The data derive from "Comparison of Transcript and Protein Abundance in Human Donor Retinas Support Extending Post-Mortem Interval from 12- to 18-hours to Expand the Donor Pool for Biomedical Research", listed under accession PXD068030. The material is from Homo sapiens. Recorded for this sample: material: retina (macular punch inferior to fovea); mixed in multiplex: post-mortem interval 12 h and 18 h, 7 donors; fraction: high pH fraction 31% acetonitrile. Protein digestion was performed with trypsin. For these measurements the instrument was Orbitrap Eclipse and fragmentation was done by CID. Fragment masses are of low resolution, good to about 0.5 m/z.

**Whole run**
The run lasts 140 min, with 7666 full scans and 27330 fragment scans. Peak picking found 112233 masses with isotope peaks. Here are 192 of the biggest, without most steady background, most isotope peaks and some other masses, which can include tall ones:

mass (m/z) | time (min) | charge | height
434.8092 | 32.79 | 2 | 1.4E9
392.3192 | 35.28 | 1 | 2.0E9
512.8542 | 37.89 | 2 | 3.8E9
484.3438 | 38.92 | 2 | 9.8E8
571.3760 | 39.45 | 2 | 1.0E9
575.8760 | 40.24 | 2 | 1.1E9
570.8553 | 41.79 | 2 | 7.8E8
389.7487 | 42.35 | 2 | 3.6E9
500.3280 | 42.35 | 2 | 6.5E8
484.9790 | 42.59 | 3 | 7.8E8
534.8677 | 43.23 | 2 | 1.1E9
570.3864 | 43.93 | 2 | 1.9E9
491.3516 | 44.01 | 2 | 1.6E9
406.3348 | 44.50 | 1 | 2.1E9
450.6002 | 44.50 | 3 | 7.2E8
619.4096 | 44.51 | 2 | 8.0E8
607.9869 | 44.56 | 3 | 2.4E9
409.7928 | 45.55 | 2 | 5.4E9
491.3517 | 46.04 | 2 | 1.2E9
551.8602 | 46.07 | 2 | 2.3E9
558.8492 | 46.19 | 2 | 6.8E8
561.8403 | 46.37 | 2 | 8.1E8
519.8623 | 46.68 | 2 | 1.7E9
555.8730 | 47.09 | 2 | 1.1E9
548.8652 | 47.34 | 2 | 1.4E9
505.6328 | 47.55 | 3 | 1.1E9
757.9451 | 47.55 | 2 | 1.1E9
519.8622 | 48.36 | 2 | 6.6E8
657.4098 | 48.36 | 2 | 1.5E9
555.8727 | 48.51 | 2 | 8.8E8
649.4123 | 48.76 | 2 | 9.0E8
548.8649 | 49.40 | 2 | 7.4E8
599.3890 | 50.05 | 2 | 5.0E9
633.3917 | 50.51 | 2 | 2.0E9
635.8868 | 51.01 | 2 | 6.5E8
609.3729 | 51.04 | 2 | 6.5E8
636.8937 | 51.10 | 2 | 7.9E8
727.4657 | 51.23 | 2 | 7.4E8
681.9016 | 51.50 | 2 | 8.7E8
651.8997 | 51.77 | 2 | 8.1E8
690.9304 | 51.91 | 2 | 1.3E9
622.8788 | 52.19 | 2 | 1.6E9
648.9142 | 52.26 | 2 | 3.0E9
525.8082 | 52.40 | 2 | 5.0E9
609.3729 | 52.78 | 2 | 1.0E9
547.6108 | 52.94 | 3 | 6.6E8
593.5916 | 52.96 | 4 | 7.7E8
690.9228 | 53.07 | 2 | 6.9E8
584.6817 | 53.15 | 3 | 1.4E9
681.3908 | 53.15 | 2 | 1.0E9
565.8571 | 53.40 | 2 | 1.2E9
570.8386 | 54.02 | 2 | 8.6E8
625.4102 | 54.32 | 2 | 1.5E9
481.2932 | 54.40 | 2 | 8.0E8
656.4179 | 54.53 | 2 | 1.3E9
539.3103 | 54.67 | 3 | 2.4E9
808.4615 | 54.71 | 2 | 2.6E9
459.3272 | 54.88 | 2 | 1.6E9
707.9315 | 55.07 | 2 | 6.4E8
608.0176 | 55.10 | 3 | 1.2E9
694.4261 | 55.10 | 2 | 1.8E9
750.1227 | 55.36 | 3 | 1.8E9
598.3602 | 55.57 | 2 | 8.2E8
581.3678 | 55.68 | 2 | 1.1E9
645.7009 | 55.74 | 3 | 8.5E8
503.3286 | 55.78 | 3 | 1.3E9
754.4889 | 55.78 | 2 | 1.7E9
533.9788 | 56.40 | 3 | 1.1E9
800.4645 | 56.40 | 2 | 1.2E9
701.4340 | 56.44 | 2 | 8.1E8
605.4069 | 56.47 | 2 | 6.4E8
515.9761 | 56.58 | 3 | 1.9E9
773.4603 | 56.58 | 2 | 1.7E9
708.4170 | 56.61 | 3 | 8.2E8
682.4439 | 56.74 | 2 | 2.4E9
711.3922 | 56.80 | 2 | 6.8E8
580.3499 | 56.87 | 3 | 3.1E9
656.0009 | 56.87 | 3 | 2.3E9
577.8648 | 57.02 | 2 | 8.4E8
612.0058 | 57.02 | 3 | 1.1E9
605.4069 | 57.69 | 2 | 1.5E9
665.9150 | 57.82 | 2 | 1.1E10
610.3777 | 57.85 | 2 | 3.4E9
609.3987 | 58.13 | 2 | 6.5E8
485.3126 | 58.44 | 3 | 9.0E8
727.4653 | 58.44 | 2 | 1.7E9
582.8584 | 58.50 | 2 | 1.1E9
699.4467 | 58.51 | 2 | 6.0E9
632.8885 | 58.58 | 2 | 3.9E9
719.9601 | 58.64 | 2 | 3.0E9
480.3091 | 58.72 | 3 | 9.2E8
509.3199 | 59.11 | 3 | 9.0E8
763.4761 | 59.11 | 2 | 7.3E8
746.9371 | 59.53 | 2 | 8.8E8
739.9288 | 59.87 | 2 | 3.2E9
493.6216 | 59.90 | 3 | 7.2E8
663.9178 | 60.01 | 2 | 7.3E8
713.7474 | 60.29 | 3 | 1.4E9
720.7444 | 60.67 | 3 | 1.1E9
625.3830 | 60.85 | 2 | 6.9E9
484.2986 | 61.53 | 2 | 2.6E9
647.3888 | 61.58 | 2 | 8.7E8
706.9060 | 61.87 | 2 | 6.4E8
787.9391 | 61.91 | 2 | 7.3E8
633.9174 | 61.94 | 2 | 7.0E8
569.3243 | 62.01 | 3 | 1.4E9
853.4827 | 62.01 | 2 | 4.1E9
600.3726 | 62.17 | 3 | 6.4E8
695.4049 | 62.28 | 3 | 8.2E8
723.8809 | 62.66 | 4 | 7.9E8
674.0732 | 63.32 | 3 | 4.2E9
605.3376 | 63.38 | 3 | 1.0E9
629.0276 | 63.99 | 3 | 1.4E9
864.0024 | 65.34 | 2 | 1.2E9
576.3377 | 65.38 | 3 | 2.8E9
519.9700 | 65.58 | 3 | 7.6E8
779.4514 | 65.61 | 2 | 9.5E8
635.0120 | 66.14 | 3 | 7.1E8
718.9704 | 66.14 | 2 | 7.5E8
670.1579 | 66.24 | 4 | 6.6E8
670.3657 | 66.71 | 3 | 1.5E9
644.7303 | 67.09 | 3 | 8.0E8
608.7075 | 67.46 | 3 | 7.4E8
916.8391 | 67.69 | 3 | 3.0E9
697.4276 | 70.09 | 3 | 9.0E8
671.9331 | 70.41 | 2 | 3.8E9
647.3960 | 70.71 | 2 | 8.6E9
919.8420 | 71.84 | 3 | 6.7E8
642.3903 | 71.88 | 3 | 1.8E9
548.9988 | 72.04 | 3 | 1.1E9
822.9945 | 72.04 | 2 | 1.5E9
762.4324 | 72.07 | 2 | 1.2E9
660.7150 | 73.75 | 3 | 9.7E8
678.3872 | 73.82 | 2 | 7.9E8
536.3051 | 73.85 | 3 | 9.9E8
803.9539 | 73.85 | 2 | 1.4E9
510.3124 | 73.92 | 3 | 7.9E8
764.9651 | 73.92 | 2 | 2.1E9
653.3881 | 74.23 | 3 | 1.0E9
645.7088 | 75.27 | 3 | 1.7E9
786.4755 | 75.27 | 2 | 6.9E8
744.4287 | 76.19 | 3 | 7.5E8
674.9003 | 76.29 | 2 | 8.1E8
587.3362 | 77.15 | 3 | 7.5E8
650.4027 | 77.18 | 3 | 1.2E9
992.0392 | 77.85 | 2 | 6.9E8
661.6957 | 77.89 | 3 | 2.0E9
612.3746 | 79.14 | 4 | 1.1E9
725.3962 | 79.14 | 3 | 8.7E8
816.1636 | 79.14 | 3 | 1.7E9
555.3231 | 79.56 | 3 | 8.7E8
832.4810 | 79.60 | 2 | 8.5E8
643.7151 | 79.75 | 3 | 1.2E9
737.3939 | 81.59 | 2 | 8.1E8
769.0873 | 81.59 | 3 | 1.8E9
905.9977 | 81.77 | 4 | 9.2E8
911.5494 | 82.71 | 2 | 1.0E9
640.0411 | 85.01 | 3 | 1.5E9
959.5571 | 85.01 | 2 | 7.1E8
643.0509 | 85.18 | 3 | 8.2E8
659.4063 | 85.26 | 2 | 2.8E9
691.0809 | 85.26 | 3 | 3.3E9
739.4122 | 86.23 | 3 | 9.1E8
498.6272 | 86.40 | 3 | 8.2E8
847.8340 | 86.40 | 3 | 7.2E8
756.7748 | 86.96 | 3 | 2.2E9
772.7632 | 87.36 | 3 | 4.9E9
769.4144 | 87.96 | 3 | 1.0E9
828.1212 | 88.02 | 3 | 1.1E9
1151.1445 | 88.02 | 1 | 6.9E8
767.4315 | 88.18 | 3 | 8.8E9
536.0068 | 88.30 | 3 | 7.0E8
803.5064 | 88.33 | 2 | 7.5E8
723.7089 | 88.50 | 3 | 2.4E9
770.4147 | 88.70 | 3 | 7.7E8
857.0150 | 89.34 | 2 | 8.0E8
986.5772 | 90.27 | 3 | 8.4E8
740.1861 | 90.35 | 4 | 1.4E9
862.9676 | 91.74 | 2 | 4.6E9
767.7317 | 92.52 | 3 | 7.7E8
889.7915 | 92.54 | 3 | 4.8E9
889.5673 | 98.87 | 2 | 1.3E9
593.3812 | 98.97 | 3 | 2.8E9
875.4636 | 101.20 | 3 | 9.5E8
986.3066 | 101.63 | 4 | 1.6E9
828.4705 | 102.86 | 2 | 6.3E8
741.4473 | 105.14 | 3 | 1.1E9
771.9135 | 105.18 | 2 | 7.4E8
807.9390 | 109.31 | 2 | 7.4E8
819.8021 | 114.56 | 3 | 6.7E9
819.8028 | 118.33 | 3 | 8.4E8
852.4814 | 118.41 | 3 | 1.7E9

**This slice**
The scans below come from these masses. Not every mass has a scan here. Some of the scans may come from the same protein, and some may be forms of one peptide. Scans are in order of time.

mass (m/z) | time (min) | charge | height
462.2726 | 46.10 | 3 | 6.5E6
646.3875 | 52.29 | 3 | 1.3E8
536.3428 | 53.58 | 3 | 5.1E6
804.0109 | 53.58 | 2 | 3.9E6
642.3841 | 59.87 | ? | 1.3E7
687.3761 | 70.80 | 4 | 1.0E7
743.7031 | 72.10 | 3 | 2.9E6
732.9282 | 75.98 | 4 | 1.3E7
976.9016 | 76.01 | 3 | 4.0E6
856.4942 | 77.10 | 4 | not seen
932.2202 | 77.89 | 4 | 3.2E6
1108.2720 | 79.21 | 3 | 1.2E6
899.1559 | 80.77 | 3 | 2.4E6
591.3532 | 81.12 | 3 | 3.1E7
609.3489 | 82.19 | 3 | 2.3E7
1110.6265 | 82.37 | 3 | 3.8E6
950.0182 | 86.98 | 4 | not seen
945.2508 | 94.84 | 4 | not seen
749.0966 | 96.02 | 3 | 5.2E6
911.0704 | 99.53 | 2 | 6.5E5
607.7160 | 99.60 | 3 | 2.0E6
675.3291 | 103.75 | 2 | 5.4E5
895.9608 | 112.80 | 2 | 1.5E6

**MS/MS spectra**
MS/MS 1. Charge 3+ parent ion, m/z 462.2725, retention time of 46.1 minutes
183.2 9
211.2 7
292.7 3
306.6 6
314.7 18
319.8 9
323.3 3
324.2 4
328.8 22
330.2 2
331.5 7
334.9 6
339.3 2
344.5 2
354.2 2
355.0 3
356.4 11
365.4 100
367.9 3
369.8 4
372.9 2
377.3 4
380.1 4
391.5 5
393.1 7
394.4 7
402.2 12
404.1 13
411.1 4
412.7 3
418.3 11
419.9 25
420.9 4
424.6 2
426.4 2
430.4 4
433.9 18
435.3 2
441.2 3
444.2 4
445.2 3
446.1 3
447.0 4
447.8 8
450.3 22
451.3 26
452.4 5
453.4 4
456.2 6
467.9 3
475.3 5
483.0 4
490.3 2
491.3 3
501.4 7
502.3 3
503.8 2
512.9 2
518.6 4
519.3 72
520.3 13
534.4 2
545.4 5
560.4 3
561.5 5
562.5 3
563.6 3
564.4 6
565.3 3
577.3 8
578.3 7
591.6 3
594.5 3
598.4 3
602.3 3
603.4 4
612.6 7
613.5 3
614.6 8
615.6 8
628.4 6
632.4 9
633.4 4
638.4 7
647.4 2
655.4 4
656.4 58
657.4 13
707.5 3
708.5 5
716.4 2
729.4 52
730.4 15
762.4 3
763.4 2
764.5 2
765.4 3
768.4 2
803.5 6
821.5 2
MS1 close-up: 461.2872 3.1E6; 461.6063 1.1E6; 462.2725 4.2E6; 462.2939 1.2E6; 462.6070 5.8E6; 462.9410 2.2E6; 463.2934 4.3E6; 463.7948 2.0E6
Likeliest peptide: (+304.21)-LTHPITGWR
Estimated confidence: strong, 95%
Could also be: nothing close
Protein: Lysophosphatidylcholine acyltransferase 2 (LPCAT2, Q7L5N7)
Annotation: b3^2 (328.8) | y6-H2O^2 (356.4) | y6^2 (365.4) | b1 or y3 (418.3) | y7^2 or b5^2 (433.9) | b2 or y4 (519.3) | a3 (628.4) | y5 (632.4) | y5 iso1 (633.4) | b3 (656.4) | b3 iso1 (657.4) | y6 (729.4) | y6 iso1 (730.4)

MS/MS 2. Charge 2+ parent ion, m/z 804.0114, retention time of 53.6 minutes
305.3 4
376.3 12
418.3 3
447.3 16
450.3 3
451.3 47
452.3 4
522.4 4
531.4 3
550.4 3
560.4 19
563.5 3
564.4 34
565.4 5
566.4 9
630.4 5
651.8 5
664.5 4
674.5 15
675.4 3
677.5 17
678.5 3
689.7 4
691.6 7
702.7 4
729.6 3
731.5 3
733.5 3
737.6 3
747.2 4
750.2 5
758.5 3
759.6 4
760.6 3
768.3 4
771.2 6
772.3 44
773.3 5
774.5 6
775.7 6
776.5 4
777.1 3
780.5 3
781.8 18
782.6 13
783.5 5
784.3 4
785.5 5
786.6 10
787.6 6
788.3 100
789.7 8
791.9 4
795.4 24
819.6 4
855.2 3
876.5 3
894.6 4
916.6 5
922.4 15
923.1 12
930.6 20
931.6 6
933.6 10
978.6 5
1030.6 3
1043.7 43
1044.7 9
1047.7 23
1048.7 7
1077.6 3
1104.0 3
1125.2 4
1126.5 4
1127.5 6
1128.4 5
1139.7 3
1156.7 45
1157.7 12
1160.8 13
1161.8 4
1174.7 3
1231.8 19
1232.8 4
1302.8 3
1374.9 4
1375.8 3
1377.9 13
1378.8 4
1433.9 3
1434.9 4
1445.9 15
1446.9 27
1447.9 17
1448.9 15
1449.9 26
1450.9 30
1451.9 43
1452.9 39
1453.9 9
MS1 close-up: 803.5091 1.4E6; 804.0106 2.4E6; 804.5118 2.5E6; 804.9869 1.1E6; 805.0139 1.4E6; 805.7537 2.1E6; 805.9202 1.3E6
Likeliest peptide: (+304.21)-AALNQQILK(+304.21)
Estimated confidence: very strong, 99%
Could also be: nothing close
Protein: Rhophilin-2 (RHPN2, Q8IUC4)
Annotation: b1 (376.3) | b2 (447.3) | y1 (451.3) | y1 iso1 (452.3) | b3 (560.4) | y2 (564.4) | y2 iso1 (565.4) | b4 (674.5) | b4 iso1 (675.4) | y3 (677.5) | y3 iso1 (678.5) | a5 (774.5) | b5-NH3 (785.5) | y5-NH3 (916.6) | b6 (930.6) | b6 iso1 (931.6) | y5 (933.6) | y6-NH3 (1030.6) | b7 (1043.7) | b7 iso1 (1044.7) | y6 (1047.7) | y6 iso1 (1048.7) | b8-NH3 (1139.7) | b8 (1156.7) | b8 iso1 (1157.7) | y7 (1160.8) | y7 iso1 (1161.8) | y8 (1231.8) | y8 iso1 (1232.8)

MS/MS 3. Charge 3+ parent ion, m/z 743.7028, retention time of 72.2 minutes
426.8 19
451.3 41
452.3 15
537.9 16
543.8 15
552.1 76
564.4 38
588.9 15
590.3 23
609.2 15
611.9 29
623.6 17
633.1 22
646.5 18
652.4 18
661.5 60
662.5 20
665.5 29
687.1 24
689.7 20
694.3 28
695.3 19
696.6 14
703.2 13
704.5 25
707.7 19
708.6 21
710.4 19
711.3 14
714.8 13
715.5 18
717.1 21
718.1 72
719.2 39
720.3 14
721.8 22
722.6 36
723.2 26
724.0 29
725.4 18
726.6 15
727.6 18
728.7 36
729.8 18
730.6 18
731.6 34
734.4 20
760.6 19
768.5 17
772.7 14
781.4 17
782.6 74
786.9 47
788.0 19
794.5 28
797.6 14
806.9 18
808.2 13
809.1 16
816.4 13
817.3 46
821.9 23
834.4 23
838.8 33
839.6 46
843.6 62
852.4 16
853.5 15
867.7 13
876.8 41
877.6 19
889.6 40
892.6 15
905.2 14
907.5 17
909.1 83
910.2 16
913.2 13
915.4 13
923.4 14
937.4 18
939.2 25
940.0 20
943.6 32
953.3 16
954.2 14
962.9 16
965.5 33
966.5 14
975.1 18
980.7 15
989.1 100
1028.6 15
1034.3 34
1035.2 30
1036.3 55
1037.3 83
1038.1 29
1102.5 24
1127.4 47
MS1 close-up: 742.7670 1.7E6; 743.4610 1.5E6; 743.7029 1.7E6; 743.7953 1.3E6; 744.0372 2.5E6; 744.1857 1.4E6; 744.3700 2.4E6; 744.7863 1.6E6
Likeliest peptide: (+304.21)-FLEGTLHPC(+57.02)NVLMC(+57.02)PH
Estimated confidence: very strong, 99%
Could also be: nothing close
Protein: Disco-interacting protein 2 homolog A (DIP2A, Q14689)
Annotation: b7^2 (552.1) | y9^2 (564.4) | y10^2 (633.1) | y13^2 (768.5) | b11^2 (786.9) | b12^2 (843.6) | b5 (852.4) | y15^2 (889.6) | b13^2 (909.1) | b6 (965.5) | b6 iso1 (966.5) | b14^2 (989.1) | b7 (1102.5) | y9 (1127.4)

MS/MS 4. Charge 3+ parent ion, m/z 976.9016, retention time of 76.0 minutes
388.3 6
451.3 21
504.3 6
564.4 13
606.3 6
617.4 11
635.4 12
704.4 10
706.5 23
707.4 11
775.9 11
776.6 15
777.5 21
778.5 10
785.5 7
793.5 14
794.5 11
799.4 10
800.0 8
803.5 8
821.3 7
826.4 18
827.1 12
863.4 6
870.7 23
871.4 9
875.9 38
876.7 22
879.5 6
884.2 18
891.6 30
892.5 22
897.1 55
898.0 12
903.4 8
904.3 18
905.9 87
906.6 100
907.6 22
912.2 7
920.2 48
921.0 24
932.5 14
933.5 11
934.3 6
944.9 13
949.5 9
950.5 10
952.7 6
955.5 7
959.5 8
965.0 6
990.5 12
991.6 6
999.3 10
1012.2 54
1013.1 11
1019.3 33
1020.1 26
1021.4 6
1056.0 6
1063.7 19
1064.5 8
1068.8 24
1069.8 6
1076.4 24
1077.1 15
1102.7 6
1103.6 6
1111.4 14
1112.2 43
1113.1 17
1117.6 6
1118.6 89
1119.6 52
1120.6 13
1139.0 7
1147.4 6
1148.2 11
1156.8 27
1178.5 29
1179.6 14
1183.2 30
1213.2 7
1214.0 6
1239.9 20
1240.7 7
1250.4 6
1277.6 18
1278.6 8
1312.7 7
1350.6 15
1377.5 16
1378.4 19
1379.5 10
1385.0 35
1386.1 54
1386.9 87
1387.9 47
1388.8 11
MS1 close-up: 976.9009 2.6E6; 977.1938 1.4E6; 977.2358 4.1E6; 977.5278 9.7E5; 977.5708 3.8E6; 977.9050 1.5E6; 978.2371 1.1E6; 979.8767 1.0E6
Likeliest peptide: (+304.21)-AQISVEMDVTK(+304.21)PDLSAALK(+304.21)
Estimated confidence: very strong, 99%
Could also be: nothing close
Protein: Neurofilament light polypeptide (NEFL, P07196)
Annotation: y1 (451.3) | b2 (504.3) | y2 (564.4) | b3 (617.4) | y3 (635.4) | b4 (704.4) | y4 (706.5) | y4 iso1 (707.4) | y9^2 (775.9) | b5-H2O (785.5) | y5 (793.5) | b5 (803.5) | y10^2 (826.4) | y11^2 (875.9) | b11-H2O^2 (897.1) | b11^2 (905.9) | y6 (906.6) | y6 iso1 (907.6) | b6 (932.5) | y13^2 (999.3) | b13^2 (1012.2) | y7 (1021.4) | y14^2 or b7 (1063.7) | b14^2 (1068.8) | b15^2 (1112.2) | y8 (1118.6) | y8 iso1 (1119.6) | y16^2 (1156.8) | b8 (1178.5) | b8 iso1 (1179.6) | b17^2 (1183.2) | y17^2 (1213.2) | b18^2 (1239.9) | b9 (1277.6) | b9 iso1 (1278.6)

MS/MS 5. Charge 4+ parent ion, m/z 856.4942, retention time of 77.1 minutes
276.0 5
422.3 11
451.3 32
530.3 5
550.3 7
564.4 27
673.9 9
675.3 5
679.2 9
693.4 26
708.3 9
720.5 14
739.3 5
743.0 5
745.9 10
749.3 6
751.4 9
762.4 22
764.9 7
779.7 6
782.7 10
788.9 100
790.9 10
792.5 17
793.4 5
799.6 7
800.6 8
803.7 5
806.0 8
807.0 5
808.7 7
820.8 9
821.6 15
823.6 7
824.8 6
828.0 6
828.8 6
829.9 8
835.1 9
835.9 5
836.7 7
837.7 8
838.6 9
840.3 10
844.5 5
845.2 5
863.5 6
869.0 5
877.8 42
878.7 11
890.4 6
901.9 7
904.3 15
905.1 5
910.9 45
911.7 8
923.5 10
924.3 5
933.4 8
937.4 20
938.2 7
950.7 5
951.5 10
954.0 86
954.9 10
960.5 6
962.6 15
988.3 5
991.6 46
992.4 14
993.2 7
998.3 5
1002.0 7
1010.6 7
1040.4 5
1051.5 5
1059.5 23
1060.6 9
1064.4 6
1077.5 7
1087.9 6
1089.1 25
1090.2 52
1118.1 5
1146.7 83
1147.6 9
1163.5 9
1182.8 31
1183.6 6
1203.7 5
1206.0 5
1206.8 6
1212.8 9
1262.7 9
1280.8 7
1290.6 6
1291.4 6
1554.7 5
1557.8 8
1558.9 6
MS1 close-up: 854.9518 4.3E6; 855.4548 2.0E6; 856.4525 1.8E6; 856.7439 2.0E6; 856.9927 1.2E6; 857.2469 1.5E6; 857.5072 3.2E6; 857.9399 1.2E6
Likeliest peptide: (+304.21)-LGRPDGVPMPDK(+304.21)YSLEPVAVELK(+304.21)
Estimated confidence: very strong, 99%
Could also be: nothing close
Protein: Phosphoglycerate kinase 1 (PGK1, P00558)
Annotation: b5^2 (422.3) | y1 (451.3) | y7^2 (530.3) | y2 (564.4) | y3-H2O (675.3) | b13^3 (679.2) | y3 (693.4) | b14^3 (708.3) | b11^2 (720.5) | b15^3 (745.9) | b16^3 (788.9) | y4 (792.5) | y4 iso1 (793.4) | y5 (863.5) | b19^3 (877.8) | b20^3 (910.9) | b21^3 (954.0) | y6 (962.6) | b22^3 (991.6) | y7 (1059.5) | y7 iso1 (1060.6) | b15^2 (1118.1) | b16^2 (1182.8) | y16-H2O^2 (1203.7) | y16^2 (1212.8) | y17^2 (1262.7) | b18^2 (1280.8) | y18^2 (1290.6)

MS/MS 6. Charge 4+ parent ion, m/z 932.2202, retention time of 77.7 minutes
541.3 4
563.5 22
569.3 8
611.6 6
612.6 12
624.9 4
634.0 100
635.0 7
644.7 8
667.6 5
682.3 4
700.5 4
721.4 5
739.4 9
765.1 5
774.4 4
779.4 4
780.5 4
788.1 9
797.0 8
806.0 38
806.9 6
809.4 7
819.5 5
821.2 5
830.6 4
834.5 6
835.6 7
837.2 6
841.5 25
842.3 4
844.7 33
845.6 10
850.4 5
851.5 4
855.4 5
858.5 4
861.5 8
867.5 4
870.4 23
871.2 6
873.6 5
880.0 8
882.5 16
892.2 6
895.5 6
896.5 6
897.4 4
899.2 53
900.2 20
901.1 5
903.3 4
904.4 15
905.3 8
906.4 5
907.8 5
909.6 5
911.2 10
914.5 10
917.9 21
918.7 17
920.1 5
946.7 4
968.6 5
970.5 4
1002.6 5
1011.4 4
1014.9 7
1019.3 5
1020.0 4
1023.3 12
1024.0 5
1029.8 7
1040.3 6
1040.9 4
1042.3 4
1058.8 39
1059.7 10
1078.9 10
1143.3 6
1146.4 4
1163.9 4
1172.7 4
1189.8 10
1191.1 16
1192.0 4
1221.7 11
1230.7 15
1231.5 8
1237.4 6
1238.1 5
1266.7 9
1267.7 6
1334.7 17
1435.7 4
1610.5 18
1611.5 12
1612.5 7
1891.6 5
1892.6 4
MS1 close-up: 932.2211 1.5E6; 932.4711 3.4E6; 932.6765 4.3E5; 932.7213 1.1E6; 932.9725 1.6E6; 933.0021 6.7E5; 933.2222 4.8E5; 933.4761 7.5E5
Likeliest peptide: (+304.21)-SISEIK(+304.21)PPNLFPLAPQEITHC(+57.02)HDEDDD
Estimated confidence: very strong, 99%
Could also be: nothing close
Protein: Cytosolic purine 5'-nucleotidase (NT5C2, P49902)
Annotation: b6^2 (634.0) | b4 (721.4) | b9^2 (788.1) | y13^2 (806.0) | b5 (834.5) | y14^2 (841.5) | b10^2 (844.7) | b11^2 (917.9) | y16^2 (946.7) | y17^2 (1020.0) | b13^2 (1023.3) | y8 (1042.3) | b14^2 (1058.8) | b23^3 (1078.9) | y9 (1143.3) | y21-H2O^2 (1221.7) | y21^2 (1230.7) | b6 (1266.7) | b6 iso1 (1267.7) | y13 (1610.5) | y16 (1891.6) | y16 iso1 (1892.6)

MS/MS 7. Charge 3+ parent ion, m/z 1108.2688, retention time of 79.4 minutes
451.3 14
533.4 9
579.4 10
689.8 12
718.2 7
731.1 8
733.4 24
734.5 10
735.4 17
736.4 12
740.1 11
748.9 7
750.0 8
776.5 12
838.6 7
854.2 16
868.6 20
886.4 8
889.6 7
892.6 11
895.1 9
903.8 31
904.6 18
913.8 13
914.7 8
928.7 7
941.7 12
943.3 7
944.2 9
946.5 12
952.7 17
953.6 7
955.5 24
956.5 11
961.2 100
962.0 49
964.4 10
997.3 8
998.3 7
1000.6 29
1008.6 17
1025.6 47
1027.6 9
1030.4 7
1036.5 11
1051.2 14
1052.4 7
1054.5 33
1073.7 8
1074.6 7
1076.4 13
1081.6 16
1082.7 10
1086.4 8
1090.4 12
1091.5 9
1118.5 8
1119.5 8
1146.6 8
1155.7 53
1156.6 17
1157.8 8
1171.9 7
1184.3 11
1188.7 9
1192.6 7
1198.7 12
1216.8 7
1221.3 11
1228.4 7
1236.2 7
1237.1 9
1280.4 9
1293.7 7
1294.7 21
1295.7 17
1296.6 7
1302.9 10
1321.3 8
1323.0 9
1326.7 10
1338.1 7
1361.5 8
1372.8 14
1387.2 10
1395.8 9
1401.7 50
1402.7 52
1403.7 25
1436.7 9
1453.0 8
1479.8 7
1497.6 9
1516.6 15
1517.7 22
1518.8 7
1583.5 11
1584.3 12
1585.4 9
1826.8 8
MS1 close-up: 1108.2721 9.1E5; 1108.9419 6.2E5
Likeliest peptide: (+304.21)-IDSIPHLN(+0.98)NSTPLVDPSVYGYGVQK(+304.21)
Estimated confidence: very weak, 25%
Could also be: (+304.21)-IDSIPHLNN(+0.98)STPLVDPSVYGYGVQK(+304.21) [very weak, 25%]
Protein: Far upstream element-binding protein 3 (FUBP3, Q96I24), if the peptide is right
Annotation (top candidate): y1 (451.3) | b2 (533.4) | y2 (579.4) | b4 (733.4) | b4 iso1 (734.5) | y4 (735.4) | b14-H2O^2 (895.1) | b14^2 (903.8) | y14^2 (913.8) | b15-H2O^2 (952.7) | y6 (955.5) | y6 iso1 (956.5) | b15^2 (961.2) | y7 (1118.5) | b21^2 (1294.7) | b22^2 (1323.0) | b23^2 (1372.8) | y23^2 (1395.8) | y10 (1401.7) | y10 iso1 (1402.7) | b24^2 (1436.7) | b11-H2O (1479.8) | b11 (1497.6) | y11 (1516.6)

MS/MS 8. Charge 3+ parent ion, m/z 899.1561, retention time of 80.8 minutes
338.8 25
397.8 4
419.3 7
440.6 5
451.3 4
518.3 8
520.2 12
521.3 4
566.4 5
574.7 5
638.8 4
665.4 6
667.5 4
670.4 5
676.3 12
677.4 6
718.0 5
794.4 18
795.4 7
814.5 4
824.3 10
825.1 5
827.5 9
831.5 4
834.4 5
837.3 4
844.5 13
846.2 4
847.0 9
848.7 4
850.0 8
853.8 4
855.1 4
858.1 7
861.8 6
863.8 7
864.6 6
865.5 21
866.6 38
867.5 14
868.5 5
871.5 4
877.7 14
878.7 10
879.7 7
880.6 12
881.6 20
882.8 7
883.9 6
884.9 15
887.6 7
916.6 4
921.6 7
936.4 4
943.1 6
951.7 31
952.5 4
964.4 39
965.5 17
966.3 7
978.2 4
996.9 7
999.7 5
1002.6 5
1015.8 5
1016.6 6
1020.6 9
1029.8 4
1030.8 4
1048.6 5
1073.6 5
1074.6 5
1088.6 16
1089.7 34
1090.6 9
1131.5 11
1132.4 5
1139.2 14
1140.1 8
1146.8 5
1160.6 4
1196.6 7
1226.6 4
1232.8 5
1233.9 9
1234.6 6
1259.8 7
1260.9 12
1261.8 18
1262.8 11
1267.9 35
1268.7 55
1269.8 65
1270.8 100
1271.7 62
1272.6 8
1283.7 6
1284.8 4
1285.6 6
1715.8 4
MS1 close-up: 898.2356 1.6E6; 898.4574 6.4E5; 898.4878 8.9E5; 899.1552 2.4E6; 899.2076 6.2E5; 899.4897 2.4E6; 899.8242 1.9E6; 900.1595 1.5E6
Likeliest peptide: (+304.21)-NVFEAVPVTTGGAPIFDRPFTR
Estimated confidence: very strong, 99%
Could also be: nothing close
Protein: Disco-interacting protein 2 homolog A (DIP2A, Q14689)
Annotation: y5^2 (338.8) | b1 (419.3) | b2 (518.3) | y4 (520.2) | y4 iso1 (521.3) | y11^2 (638.8) | b3 (665.4) | y12^2 (667.5) | y5 (676.3) | y5 iso1 (677.4) | y13^2 (718.0) | b4 (794.4) | b4 iso1 (795.4) | b5 (865.5) | y16^2 (866.6) | y18^2 (951.7) | b6 (964.4) | b6 iso1 (965.5) | b18^2 (1088.6) | y20^2 (1089.7) | y9-NH3 (1131.5) | y9-NH3 iso1 (1132.4) | y21^2 (1139.2) | b8 (1160.6) | b21^2 (1260.9)

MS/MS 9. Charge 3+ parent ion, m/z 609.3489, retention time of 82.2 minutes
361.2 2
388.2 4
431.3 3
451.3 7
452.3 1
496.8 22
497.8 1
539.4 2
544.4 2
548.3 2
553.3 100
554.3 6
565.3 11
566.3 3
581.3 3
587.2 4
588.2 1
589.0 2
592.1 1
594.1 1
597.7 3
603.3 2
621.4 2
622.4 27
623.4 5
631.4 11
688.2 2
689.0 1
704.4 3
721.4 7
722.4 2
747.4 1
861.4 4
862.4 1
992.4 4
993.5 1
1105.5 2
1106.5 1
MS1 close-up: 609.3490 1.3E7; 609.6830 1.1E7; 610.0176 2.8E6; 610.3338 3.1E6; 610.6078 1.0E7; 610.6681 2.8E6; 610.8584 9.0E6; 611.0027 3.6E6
Likeliest peptide: (+304.21)-N(+0.98)DIVNMLVGNK(+304.21)
Estimated confidence: moderate, 70%
Could also be: (+304.21)-NDIVN(+0.98)MLVGNK(+304.21) [very weak, 20%]
Protein: Ras-related protein Rab-18 (RAB18, Q9NP72)
Annotation (top candidate): b5^2 (431.3) | y1 (451.3) | y1 iso1 (452.3) | b6^2 (496.8) | b7-H2O^2 (544.4) | y2-NH3 (548.3) | b7^2 (553.3) | y2 (565.3) | y2 iso1 (566.3) | y3 (622.4) | y3 iso1 (623.4) | b9^2 (631.4) | y4 (721.4) | y4 iso1 (722.4) | b4 (747.4) | b5 (861.4) | b5 iso1 (862.4) | b6 (992.4) | b6 iso1 (993.5) | b7 (1105.5) | b7 iso1 (1106.5)

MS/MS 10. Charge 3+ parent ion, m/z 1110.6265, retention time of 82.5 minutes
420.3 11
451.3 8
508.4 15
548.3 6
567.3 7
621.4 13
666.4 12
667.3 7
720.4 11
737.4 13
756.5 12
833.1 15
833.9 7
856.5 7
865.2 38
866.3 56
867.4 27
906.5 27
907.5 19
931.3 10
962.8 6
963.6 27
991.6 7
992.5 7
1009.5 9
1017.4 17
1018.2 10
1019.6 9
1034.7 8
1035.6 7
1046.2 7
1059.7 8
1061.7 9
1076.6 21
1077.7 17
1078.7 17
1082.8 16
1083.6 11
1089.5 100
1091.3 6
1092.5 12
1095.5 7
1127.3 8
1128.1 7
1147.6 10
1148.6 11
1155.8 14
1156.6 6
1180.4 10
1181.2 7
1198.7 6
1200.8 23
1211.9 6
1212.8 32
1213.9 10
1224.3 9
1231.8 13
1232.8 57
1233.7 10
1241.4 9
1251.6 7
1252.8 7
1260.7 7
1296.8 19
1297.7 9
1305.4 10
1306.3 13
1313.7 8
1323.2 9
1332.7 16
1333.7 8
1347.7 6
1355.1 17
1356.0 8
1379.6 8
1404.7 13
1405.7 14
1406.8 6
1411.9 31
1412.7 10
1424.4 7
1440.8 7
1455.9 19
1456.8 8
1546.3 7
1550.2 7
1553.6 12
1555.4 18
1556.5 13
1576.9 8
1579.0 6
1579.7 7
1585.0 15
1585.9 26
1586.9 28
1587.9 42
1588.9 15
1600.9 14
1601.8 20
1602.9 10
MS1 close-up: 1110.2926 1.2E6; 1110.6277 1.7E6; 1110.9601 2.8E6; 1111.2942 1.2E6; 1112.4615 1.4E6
Likeliest peptide: unknown

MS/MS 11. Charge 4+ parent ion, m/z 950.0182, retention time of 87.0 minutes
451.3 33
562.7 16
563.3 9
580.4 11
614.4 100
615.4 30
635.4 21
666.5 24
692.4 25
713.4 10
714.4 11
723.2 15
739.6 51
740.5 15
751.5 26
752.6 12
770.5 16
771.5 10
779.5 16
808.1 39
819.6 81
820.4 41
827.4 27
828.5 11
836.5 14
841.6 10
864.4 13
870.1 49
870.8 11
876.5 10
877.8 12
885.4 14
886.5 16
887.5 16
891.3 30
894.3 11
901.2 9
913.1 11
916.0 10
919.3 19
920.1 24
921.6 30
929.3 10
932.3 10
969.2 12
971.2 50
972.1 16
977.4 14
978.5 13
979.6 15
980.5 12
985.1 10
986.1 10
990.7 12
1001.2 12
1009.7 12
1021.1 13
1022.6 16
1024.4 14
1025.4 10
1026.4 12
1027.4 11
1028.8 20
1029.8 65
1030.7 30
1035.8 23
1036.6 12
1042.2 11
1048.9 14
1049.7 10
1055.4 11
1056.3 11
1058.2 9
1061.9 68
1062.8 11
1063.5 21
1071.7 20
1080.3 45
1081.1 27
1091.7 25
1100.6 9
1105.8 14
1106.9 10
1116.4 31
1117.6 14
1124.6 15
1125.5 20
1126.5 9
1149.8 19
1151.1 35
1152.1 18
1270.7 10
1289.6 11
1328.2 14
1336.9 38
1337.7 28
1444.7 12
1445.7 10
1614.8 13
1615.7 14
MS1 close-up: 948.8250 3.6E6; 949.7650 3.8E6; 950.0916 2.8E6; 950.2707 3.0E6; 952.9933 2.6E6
Likeliest peptide: (+304.21)-LAQEGSEVNVIGIGTSVVTC(+57.02)PQQPSLGGVYK(+304.21) via the M+1 peak
Estimated confidence: very strong, 98%
Could also be: nothing close
Protein: Nicotinate phosphoribosyltransferase (NAPRT, Q6XQN6)
Annotation: y1 (451.3) | y2 (614.4) | y2 iso1 (615.4) | y3 (713.4) | y11^2 (739.6) | y4 (770.5) | y4 iso1 (771.5) | b13^2 (808.1) | y12^2 (819.6) | y5 (827.4) | y5 iso1 (828.5) | y13^2 (870.1) | b16-H2O^2 (921.6) | y15^2 (969.2) | b17-H2O^2 (971.2) | b18^2 (1029.8) | b19^2 (1080.3) | y18^2 (1091.7) | b8-H2O (1100.6) | y8 (1124.6) | b20-H2O^2 (1151.1) | b23^2 (1336.9) | b13 (1614.8) | b13 iso1 (1615.7)

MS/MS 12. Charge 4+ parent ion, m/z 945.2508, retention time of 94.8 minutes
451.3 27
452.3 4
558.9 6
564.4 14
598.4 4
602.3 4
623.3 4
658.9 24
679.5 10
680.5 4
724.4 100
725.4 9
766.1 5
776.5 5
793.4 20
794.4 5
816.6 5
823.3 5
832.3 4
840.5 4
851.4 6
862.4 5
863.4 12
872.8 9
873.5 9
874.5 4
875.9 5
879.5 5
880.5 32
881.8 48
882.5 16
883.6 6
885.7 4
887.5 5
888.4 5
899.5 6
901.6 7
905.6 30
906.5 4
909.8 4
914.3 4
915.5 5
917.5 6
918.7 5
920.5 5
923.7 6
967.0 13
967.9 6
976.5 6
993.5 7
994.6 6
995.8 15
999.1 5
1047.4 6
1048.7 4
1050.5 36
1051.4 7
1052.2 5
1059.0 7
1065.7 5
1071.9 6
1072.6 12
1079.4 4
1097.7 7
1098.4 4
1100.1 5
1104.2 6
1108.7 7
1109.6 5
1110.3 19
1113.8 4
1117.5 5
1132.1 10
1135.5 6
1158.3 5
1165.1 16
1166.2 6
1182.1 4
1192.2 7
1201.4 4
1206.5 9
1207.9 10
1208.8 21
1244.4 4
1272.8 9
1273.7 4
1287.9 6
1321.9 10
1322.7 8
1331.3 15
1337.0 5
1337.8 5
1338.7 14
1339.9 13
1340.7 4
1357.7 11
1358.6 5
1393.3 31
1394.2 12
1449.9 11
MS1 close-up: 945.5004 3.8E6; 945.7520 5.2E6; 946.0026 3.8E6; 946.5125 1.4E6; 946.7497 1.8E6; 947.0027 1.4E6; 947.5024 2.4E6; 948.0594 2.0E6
Likeliest peptide: (+304.21)-RSYSSSSGSLMPSLENLDLSQVAAISNDLK(+304.21)
Estimated confidence: very strong, 99%
Could also be: nothing close
Protein: Neurofilament light polypeptide (NEFL, P07196)
Annotation: y1 (451.3) | y1 iso1 (452.3) | y2 (564.4) | b10^2 (658.9) | y3 (679.5) | y3 iso1 (680.5) | b11^2 (724.4) | y4 (793.4) | y4 iso1 (794.4) | y5-H2O (862.4) | y5-NH3 (863.4) | b14^2 (872.8) | y5 (880.5) | y6-NH3 (976.5) | y6 (993.5) | y8 (1135.5) | b19^2 (1165.1) | b20^2 (1208.8) | b21^2 (1272.8) | b23^2 (1357.7) | b24^2 (1393.3) | b25^2 or y11 (1449.9)

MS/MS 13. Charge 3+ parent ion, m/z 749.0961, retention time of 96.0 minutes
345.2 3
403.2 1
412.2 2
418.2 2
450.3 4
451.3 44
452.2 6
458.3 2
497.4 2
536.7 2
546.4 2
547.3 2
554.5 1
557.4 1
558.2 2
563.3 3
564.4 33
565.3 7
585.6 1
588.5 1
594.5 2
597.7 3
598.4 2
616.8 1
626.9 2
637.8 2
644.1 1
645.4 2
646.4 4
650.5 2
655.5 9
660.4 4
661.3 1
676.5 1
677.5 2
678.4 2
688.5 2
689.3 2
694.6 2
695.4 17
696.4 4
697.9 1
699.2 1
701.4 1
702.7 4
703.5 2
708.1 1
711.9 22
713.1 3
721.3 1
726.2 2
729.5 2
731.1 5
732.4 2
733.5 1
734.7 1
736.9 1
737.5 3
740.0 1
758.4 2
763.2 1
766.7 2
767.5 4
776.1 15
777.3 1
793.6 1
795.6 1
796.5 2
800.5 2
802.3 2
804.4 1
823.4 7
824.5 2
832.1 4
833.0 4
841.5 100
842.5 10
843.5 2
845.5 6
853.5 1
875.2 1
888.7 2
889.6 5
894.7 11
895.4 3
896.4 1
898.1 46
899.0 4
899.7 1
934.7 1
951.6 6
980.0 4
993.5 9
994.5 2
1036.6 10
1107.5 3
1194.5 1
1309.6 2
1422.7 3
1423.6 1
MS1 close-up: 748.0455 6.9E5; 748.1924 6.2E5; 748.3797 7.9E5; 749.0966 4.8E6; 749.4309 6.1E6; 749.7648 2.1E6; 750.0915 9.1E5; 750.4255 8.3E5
Likeliest peptide: (+304.21)-LELSFVNSDLQMLK(+304.21)
Estimated confidence: very strong, 99%
Could also be: nothing close
Protein: Rhophilin-2 (RHPN2, Q8IUC4)
Annotation: y1 (451.3) | y1 iso1 (452.2) | y2 (564.4) | y2 iso1 (565.3) | b9-H2O^2 (646.4) | b9^2 (655.5) | b3 (660.4) | b3 iso1 (661.3) | y3 (695.4) | y3 iso1 (696.4) | b10^2 (711.9) | b4-H2O (729.5) | b11^2 (776.1) | y4 (823.4) | y4 iso1 (824.5) | b12^2 (841.5) | b13^2 (898.1) | b6 (993.5) | b6 iso1 (994.5) | b7 (1107.5) | b9 (1309.6) | b10 (1422.7) | b10 iso1 (1423.6)

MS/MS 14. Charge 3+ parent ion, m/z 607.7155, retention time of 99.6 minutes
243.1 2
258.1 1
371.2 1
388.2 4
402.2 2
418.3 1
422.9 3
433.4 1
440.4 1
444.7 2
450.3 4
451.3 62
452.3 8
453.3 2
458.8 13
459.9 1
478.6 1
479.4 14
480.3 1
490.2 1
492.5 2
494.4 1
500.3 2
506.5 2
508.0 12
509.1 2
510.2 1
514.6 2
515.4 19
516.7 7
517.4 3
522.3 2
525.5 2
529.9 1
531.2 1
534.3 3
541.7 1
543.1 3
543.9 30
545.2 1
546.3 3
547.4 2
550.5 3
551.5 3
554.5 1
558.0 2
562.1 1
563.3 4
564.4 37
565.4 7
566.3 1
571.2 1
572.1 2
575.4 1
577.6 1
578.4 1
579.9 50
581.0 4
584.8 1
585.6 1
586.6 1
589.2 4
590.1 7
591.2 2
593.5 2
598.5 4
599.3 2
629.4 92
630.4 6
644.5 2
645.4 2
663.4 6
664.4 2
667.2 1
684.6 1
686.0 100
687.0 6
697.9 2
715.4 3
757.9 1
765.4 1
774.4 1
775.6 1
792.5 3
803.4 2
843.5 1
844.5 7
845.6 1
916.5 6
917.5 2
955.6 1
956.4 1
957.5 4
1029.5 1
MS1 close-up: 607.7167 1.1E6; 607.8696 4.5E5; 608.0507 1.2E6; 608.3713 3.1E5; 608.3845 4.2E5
Likeliest peptide: (+304.21)-AIQDAILEVLK(+304.21)
Estimated confidence: very strong, 99%
Could also be: nothing close
Protein: Dynein axonemal assembly factor 5 (DNAAF5, Q86Y56)
Annotation: b5^2 (402.2) | y1 (451.3) | y1 iso1 (452.3) | b6^2 (458.8) | b7^2 (515.4) | y2 (564.4) | y2 iso1 (565.4) | b8^2 (579.9) | b9^2 (629.4) | y3 (663.4) | y3 iso1 (664.4) | b10^2 (686.0) | b4-NH3 (715.4) | y4 (792.5) | b5 (803.4) | b6 (916.5) | b6 iso1 (917.5)

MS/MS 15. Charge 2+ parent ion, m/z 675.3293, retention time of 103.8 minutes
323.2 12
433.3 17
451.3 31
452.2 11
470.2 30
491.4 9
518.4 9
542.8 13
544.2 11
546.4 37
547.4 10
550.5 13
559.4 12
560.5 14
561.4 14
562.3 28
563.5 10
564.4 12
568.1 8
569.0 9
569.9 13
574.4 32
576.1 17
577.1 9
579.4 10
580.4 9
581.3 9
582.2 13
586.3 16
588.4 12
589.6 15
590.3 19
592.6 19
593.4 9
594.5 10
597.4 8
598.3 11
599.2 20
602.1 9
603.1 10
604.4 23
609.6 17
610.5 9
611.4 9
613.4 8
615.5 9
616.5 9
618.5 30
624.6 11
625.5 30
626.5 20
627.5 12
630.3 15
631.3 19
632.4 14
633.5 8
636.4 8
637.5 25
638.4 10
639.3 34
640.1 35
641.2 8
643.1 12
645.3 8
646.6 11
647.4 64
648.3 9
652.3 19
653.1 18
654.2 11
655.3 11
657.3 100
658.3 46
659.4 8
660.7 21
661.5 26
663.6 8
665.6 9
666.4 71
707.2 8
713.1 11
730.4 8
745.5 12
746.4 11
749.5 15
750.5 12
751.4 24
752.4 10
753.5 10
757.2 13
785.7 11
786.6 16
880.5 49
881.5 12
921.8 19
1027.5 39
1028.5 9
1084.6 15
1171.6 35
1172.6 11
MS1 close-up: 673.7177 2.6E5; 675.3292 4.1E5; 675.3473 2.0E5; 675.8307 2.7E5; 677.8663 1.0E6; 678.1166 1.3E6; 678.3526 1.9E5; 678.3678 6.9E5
Likeliest peptide: (+304.21)-WIFEFGSC(+57.02)
Estimated confidence: very strong, 99%
Could also be: nothing close
Protein: Katanin p60 ATPase-containing subunit A1 (KATNA1, O75449)
Annotation: y3 (323.2) | y4 (470.2) | b1 (491.4) | b2-H2O (586.3) | y5 (599.2) | b2 (604.4) | prec-H2O^2 (666.4) | b3 (751.4) | b3 iso1 (752.4) | b4 (880.5) | b4 iso1 (881.5) | b5 (1027.5) | b5 iso1 (1028.5) | b6 (1084.6) | b7 (1171.6) | b7 iso1 (1172.6)

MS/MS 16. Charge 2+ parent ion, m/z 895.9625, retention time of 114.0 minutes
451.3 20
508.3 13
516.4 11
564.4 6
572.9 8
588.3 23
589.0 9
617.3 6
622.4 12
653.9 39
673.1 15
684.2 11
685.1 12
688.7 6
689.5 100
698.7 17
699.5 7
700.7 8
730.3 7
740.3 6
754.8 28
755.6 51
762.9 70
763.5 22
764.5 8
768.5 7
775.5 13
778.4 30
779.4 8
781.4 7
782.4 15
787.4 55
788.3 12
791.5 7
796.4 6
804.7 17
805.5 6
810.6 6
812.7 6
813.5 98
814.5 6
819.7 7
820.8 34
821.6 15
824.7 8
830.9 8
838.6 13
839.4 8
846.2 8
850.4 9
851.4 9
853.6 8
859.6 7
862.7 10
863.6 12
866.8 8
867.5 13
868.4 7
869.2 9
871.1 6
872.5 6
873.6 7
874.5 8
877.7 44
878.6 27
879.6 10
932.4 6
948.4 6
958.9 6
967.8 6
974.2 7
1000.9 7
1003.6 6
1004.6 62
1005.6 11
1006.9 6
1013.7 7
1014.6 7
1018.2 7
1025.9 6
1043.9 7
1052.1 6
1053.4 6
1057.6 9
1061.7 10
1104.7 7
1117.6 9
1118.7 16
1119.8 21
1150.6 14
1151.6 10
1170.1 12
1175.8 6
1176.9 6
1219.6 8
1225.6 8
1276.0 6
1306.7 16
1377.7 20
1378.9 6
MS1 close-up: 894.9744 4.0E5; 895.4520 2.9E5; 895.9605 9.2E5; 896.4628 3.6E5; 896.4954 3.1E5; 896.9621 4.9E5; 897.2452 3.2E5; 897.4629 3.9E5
Likeliest peptide: (+304.21)-VNEMIIGGGMAFTF
Estimated confidence: strong, 85%
Could also be: nothing close
Protein: Phosphoglycerate kinase 1 (PGK1, P00558)
Annotation: y7 (730.3) | b4 (778.4) | b4 iso1 (779.4) | y8 (787.4) | y8 iso1 (788.3) | b5-H2O (873.6) | b5-NH3 (874.5) | b6 (1004.6) | b6 iso1 (1005.6) | b7 (1061.7) | b8 (1118.7) | b9 (1175.8) | b10 (1306.7) | b11 (1377.7) | b11 iso1 (1378.9)

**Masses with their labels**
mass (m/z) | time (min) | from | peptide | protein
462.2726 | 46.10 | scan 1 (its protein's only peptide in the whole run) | (+304.21)-LTHPITGWR | LPCAT2 (rests on one peptide)
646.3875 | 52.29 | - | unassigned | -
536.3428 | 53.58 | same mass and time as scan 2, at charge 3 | (+304.21)-AALNQQILK(+304.21) | RHPN2
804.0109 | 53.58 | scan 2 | (+304.21)-AALNQQILK(+304.21) | RHPN2
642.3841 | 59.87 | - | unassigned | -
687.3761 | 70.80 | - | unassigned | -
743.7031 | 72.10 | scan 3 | (+304.21)-FLEGTLHPC(+57.02)NVLMC(+57.02)PH | DIP2A
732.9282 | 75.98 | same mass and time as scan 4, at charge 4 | (+304.21)-AQISVEMDVTK(+304.21)PDLSAALK(+304.21) | NEFL
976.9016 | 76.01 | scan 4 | (+304.21)-AQISVEMDVTK(+304.21)PDLSAALK(+304.21) | NEFL
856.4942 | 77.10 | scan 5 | (+304.21)-LGRPDGVPMPDK(+304.21)YSLEPVAVELK(+304.21) | PGK1
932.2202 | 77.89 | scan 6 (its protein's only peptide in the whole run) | (+304.21)-SISEIK(+304.21)PPNLFPLAPQEITHC(+57.02)HDEDDD | NT5C2 (rests on one peptide)
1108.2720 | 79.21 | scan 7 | (+304.21)-IDSIPHLN(+0.98)NSTPLVDPSVYGYGVQK(+304.21) (only a guess) | FUBP3, if the peptide is right
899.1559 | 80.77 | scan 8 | (+304.21)-NVFEAVPVTTGGAPIFDRPFTR | DIP2A
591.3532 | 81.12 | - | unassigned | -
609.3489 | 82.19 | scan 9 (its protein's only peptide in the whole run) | (+304.21)-N(+0.98)DIVNMLVGNK(+304.21) (site uncertain) | RAB18 (rests on one peptide)
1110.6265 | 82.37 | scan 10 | unassigned | -
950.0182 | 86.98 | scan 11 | (+304.21)-LAQEGSEVNVIGIGTSVVTC(+57.02)PQQPSLGGVYK(+304.21) via the M+1 peak | NAPRT
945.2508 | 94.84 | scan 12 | (+304.21)-RSYSSSSGSLMPSLENLDLSQVAAISNDLK(+304.21) | NEFL
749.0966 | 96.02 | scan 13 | (+304.21)-LELSFVNSDLQMLK(+304.21) | RHPN2
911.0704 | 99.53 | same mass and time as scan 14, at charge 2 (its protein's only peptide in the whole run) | (+304.21)-AIQDAILEVLK(+304.21) | DNAAF5 (rests on one peptide)
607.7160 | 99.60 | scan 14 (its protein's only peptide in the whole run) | (+304.21)-AIQDAILEVLK(+304.21) | DNAAF5 (rests on one peptide)
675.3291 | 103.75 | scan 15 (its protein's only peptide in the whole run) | (+304.21)-WIFEFGSC(+57.02) | KATNA1 (rests on one peptide)
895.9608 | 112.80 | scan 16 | (+304.21)-VNEMIIGGGMAFTF | PGK1

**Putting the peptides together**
- Scans 2 and 13: 2 peptides of Rhophilin-2 (RHPN2, Q8IUC4). These scans cover residues 41-49 and 75-88 of its 686 residues.
- Scans 3 and 8: 2 peptides of Disco-interacting protein 2 homolog A (DIP2A, Q14689). These scans cover residues 768-789 and 917-932 of its 1571 residues.
- Scans 4 and 12: 2 peptides of Neurofilament light polypeptide (NEFL, P07196). These scans cover residues 55-84 and 241-259 of its 543 residues.
- Scans 5 and 16: 2 peptides of Phosphoglycerate kinase 1 (PGK1, P00558). These scans cover residues 64-86 and 231-244 of its 417 residues.